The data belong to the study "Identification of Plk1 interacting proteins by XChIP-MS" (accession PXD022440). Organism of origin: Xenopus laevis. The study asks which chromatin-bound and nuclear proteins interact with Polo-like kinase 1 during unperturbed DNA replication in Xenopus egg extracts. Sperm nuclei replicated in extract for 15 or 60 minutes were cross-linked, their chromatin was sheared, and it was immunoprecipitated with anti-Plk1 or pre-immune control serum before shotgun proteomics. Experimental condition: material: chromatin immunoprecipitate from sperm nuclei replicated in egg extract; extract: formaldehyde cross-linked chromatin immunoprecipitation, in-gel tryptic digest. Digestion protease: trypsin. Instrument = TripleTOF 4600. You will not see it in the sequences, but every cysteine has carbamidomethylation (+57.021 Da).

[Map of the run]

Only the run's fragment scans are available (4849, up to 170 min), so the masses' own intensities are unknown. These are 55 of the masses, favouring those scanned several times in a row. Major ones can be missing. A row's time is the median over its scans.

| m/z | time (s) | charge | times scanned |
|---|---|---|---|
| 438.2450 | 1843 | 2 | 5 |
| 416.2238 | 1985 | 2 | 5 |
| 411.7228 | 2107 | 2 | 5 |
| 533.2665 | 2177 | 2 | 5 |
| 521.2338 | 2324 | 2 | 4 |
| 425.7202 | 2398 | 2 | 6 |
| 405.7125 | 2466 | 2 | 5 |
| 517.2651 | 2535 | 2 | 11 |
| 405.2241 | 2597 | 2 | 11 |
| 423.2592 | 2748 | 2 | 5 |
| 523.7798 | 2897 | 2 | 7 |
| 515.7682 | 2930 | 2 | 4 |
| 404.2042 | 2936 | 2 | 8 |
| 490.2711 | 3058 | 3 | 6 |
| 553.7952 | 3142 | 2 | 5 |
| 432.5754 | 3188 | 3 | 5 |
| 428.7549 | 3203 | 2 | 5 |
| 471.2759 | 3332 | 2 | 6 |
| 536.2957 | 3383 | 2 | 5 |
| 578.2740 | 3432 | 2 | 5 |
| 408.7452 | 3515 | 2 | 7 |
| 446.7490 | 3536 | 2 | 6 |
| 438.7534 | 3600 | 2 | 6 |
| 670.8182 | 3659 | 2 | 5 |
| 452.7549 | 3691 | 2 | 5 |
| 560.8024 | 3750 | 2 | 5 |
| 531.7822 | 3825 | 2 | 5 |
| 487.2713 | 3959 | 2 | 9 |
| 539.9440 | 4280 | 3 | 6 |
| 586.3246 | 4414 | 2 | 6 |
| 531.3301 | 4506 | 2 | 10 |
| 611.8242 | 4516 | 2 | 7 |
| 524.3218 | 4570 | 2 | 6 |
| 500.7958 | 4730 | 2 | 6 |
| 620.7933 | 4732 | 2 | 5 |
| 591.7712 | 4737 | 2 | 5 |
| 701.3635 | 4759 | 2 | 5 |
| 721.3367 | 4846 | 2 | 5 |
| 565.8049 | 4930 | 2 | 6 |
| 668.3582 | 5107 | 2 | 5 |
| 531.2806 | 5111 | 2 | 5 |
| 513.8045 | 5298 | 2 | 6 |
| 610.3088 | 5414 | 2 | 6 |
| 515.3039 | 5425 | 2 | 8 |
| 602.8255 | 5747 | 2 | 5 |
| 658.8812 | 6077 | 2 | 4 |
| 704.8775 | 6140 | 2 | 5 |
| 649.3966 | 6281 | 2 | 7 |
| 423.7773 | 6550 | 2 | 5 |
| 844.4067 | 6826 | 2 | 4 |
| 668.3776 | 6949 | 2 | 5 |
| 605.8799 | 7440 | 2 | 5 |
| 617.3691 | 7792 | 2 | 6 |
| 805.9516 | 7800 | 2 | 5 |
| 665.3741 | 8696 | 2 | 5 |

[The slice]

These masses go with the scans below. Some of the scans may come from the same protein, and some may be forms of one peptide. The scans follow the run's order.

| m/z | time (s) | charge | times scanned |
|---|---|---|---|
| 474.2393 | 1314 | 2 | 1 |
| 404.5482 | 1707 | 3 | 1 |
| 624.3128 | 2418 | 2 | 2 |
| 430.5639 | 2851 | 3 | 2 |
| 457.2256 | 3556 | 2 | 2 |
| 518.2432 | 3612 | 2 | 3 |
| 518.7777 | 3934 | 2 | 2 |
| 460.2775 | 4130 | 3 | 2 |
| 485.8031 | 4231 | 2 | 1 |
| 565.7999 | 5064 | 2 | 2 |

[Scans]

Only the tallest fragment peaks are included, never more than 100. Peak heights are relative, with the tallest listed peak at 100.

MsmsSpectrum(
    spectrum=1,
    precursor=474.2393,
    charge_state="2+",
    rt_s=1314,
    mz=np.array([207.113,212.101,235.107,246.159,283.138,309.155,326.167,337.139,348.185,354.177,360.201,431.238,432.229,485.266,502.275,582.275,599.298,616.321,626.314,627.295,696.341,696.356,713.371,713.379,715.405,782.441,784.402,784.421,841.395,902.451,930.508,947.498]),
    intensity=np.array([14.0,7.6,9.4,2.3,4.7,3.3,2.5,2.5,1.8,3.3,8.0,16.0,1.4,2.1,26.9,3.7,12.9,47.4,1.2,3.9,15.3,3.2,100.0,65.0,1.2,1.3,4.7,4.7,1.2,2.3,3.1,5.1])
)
Plausible peptides: {"YAPNAANAR": "confident, 99%"}
Protein: Mesencephalic astrocyte-derived neurotrophic factor (manf.L, A0A974D7C0)
Fragment ions: 246.159 y2 | 360.201 y3 | 431.238 y4 | 502.275 y5 | 616.321 y6 | 713.371 y7 | 784.402 y8 | 235.107 b2 | 599.298 y6-NH3 | 696.341 y7-NH3 | 207.113 a2 | 354.177 internal-APNA

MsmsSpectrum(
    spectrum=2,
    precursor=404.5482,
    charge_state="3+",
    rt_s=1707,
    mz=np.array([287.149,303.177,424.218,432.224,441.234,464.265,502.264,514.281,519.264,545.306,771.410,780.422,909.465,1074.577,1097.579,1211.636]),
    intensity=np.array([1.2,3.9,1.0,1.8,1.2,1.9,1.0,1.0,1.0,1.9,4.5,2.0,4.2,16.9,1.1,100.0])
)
Plausible peptides: {"HFRPELEQR": "confident, 99%"}
Protein: NADH dehydrogenase [ubiquinone] flavoprotein 1, mitochondrial (ndufv1.L, Q8AVD7)
Fragment ions: 303.177 y2 | 432.224 y3 | 545.306 y4 | 771.410 y6 | 464.265 y7 2+ | 1074.577 y8 | 441.234 b3 | 780.422 b6 | 909.465 b7 | 519.264 b8 2+ | 424.218 b3-NH3 | 1211.636 parent

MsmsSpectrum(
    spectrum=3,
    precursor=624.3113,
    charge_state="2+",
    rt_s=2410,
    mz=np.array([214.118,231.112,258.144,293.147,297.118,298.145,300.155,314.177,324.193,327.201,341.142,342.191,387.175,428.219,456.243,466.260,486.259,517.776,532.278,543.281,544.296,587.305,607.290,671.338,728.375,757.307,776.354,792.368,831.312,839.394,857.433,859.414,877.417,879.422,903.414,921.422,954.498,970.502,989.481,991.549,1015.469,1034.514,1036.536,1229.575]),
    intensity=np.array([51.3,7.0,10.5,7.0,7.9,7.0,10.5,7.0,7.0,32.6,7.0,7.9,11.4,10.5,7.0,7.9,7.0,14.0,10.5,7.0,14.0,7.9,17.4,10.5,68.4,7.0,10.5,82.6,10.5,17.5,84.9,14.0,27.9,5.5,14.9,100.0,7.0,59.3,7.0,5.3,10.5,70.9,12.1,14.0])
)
Plausible peptides: {"NVIEGQGVEM[+15.9949]R": "fairly confident, 90%"}
Protein: Large ribosomal subunit protein bL19m (XELAEV_18030142mg, A0A974CV22)
Fragment ions: 607.290 y5 | 792.368 y7 | 921.422 y8 | 1034.514 y9 | 214.118 b2 | 327.201 b3 | 456.243 b4 | 728.375 y7-CH4SO | 903.414 y8-H2O | 970.502 y9-CH4SO | 300.155 internal-IEG

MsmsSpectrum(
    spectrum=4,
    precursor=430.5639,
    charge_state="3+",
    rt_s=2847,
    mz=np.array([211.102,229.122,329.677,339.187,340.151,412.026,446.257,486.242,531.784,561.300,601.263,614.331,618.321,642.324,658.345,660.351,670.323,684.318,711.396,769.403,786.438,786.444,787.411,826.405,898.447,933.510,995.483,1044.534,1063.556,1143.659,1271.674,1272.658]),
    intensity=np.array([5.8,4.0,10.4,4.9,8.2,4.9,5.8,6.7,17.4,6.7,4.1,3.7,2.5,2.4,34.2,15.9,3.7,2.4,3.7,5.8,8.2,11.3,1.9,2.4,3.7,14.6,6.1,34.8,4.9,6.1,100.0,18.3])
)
Plausible peptides: {"QVEFKPDAVEK": "confident, 99%"}
Protein: Mesencephalic astrocyte-derived neurotrophic factor (manf.L, A0A974D7C0)
Fragment ions: 446.257 y4 | 561.300 y5 | 658.345 y6 | 329.677 y6 2+ | 786.438 y7 | 933.510 y8 | 531.784 y9 2+ | 769.403 y7-NH3 | 1044.534 y9-H2O | 340.151 b3-NH3 | 486.242 b4-H2O | 614.331 b5-H2O | 711.396 b6-H2O | 826.405 b7-H2O | 898.447 b8-NH3

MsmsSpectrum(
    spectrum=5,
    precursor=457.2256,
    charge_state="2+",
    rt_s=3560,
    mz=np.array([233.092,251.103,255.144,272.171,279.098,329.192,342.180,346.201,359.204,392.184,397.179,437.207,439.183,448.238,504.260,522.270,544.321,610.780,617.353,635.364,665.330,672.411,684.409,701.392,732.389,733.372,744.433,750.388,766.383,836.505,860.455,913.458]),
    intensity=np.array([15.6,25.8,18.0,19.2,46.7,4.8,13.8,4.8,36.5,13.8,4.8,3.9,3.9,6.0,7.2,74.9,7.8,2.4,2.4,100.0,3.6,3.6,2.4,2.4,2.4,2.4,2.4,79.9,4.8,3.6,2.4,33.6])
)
Plausible peptides: {"YDLYSPR": "confident, 99%"}
Protein: Large ribosomal subunit protein bL19m (XELAEV_18030142mg, A0A974CV22)
Fragment ions: 272.171 y2 | 359.204 y3 | 522.270 y4 | 635.364 y5 | 750.388 y6 | 279.098 b2 | 392.184 b3 | 255.144 y2-NH3 | 342.180 y3-NH3 | 504.260 y4-H2O | 617.353 y5-H2O | 251.103 a2

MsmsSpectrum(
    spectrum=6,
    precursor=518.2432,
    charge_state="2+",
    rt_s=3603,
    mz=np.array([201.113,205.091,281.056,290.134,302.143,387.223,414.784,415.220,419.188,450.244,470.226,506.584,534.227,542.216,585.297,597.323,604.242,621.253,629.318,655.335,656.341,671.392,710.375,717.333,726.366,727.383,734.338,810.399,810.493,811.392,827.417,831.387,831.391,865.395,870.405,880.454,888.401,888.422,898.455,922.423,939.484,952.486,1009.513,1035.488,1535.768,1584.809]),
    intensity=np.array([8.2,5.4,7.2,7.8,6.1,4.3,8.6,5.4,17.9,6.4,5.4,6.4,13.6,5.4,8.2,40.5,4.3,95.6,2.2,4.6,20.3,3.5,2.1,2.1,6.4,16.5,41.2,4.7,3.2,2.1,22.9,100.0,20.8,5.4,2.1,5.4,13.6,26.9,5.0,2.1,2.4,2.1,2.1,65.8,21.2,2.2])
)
Plausible peptides: {"FGPLSDEDR": "confident, 99%"}
Protein: NADH dehydrogenase [ubiquinone] flavoprotein 1, mitochondrial (ndufv1.L, Q8AVD7)
Fragment ions: 419.188 y3 | 621.253 y5 | 734.338 y6 | 831.387 y7 | 888.401 y8 | 870.405 y8-H2O

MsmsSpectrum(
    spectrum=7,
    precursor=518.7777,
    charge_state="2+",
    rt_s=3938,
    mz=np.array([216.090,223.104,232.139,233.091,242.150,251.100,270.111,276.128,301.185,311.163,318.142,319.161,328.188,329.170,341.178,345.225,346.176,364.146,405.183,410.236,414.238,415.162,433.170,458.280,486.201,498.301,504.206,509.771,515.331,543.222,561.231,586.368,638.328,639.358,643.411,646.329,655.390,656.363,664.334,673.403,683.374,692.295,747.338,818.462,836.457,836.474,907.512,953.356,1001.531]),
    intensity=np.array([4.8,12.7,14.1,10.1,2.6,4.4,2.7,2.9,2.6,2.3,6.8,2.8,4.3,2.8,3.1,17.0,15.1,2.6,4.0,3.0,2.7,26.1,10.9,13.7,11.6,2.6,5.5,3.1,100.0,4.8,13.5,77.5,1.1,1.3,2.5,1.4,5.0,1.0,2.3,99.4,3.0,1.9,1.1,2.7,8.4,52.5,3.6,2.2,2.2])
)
Plausible peptides: {"EAYSAGLIGR": "confident, 99%"}
Protein: NADH dehydrogenase [ubiquinone] flavoprotein 1, mitochondrial (ndufv1.L, Q8AVD7)
Fragment ions: 232.139 y2 | 345.225 y3 | 515.331 y5 | 586.368 y6 | 673.403 y7 | 836.457 y8 | 907.512 y9 | 364.146 b3 | 498.301 y5-NH3 | 655.390 y7-H2O | 656.363 y7-NH3 | 818.462 y8-H2O | 433.170 b4-H2O | 504.206 b5-H2O | 561.231 b6-H2O | 509.771 parent-H2O 2+ | 242.150 internal-AGL

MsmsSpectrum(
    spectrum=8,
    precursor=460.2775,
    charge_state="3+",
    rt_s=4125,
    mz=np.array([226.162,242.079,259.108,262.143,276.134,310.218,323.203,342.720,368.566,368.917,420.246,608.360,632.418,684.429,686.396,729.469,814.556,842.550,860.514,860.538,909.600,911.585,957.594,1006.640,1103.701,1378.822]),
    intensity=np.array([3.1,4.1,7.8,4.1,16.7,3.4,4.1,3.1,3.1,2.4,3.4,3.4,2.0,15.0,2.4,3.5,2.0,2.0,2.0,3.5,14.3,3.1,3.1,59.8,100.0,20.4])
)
Plausible peptides: {"FQPPPKPVIIDK": "fairly confident, 90%"}
Protein: Large ribosomal subunit protein bL19m (XELAEV_18030142mg, A0A974CV22)
Fragment ions: 262.143 y2 | 684.429 y6 | 342.720 y6 2+ | 909.600 y8 | 1006.640 y9 | 1103.701 y10 | 368.566 y10 3+ | 276.134 b2 | 259.108 b2-NH3 | 1378.822 parent | 632.418 internal-PPKPVI

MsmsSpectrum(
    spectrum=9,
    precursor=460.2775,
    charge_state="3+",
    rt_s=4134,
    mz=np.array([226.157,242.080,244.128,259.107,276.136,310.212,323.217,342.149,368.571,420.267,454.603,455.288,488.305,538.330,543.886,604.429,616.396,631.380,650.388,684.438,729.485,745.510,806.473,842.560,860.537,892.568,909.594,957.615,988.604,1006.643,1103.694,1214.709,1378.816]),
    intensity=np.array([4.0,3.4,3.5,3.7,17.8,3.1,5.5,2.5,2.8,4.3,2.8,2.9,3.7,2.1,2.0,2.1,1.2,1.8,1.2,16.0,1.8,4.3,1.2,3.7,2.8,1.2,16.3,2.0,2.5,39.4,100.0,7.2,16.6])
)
The same precursor as scan 8 and at about the same time. Recurring here: that scan's b2, y6, y8, y9, y10 and y10 3+.
Plausible peptides: {"FQPPPKPVIIDK": "fairly confident, 90%"}
Protein: Large ribosomal subunit protein bL19m (XELAEV_18030142mg, A0A974CV22)
Fragment ions: 488.305 y4 | 684.438 y6 | 909.594 y8 | 455.288 y8 2+ | 1006.643 y9 | 1103.694 y10 | 368.571 y10 3+ | 276.136 b2 | 244.128 y2-H2O | 892.568 y8-NH3 | 988.604 y9-H2O | 259.107 b2-NH3 | 1214.709 b11-H2O | 454.603 parent-NH3 3+ | 1378.816 parent | 226.157 internal-PK | 420.267 internal-PPPK | 538.330 internal-PVIID

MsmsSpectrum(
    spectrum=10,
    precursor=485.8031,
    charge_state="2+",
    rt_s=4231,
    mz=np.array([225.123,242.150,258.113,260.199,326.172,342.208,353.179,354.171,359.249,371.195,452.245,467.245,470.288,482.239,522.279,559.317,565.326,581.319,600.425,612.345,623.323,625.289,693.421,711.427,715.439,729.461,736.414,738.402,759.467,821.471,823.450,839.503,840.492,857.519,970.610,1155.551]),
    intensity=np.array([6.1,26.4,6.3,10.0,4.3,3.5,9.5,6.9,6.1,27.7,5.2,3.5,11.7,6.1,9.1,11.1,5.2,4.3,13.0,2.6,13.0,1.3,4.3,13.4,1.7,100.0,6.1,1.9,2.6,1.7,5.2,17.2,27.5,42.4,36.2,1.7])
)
Plausible peptides: {"IQEIQVLK": "fairly confident, 95%"}
Protein: Large ribosomal subunit protein bL19m (XELAEV_18030142mg, A0A974CV22)
Fragment ions: 260.199 y2 | 600.425 y5 | 729.461 y6 | 857.519 y7 | 242.150 b2 | 371.195 b3 | 612.345 b5 | 839.503 y7-H2O | 840.492 y7-NH3 | 225.123 b2-NH3 | 353.179 b3-H2O | 354.171 b3-NH3 | 467.245 b4-NH3 | 258.113 internal-QE

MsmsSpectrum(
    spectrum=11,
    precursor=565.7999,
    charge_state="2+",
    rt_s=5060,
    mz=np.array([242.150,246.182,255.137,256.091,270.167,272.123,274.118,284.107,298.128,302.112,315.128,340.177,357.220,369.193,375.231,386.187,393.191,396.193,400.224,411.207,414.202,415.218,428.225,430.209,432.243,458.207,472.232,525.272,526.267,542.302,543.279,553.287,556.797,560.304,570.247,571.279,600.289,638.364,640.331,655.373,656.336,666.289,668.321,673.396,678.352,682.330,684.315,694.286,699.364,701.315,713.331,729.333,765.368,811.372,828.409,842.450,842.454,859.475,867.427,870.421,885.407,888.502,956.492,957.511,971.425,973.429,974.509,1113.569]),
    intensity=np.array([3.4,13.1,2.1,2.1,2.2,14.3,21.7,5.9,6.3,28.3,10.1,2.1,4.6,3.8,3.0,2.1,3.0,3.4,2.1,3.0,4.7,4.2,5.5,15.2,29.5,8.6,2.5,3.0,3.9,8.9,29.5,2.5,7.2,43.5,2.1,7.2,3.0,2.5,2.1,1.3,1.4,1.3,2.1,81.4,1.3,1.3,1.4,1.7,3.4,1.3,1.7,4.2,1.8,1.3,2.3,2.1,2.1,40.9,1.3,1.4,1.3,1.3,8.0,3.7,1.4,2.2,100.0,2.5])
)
Plausible peptides: {"GVDWIQGEVK": "confident, 99%"}
Protein: NADH dehydrogenase [ubiquinone] flavoprotein 1, mitochondrial (ndufv1.L, Q8AVD7)
Fragment ions: 246.182 y2 | 375.231 y3 | 432.243 y4 | 560.304 y5 | 673.396 y6 | 859.475 y7 | 974.509 y8 | 272.123 b3 | 458.207 b4 | 571.279 b5 | 885.407 b8 | 357.220 y3-H2O | 415.218 y4-NH3 | 542.302 y5-H2O | 543.279 y5-NH3 | 655.373 y6-H2O | 842.450 y7-NH3 | 956.492 y8-H2O | 553.287 b5-H2O | 682.330 b6-NH3 | 430.209 a4 | 556.797 parent-H2O 2+ | 242.150 internal-IQ | 274.118 internal-DW-CO | 302.112 internal-DW | 315.128 internal-QGE | 414.202 internal-QGEV

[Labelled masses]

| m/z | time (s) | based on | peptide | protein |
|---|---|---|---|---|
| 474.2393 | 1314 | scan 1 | YAPNAANAR | manf.L |
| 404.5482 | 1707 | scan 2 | HFRPELEQR | ndufv1.L |
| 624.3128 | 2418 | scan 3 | NVIEGQGVEM[+15.9949]R | Large ribosomal subunit protein bL19m (A0A974CV22) |
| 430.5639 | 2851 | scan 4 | QVEFKPDAVEK | manf.L |
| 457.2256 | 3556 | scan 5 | YDLYSPR | Large ribosomal subunit protein bL19m (A0A974CV22) |
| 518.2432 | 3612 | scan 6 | FGPLSDEDR | ndufv1.L |
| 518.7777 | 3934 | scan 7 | EAYSAGLIGR | ndufv1.L |
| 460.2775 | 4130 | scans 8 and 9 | FQPPPKPVIIDK | Large ribosomal subunit protein bL19m (A0A974CV22) |
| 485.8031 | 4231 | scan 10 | IQEIQVLK | Large ribosomal subunit protein bL19m (A0A974CV22) |
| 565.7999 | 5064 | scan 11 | GVDWIQGEVK | ndufv1.L |

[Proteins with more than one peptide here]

- Scans 1 and 4: 2 peptides of Mesencephalic astrocyte-derived neurotrophic factor (manf.L, A0A974D7C0). These scans cover residues 46-56 and 169-177 of its 180 residues.
- Scans 2, 6, 7 and 11: 4 peptides of NADH dehydrogenase [ubiquinone] flavoprotein 1, mitochondrial (ndufv1.L, Q8AVD7). These scans cover residues 38-46, 78-87, 181-190 and 447-455 of its 471 residues.
- Scans 3, 5, 8, 9 and 10: 4 peptides of Large ribosomal subunit protein bL19m (XELAEV_18030142mg, A0A974CV22). These scans cover residues 44-55 and 143-168 of its 286 residues.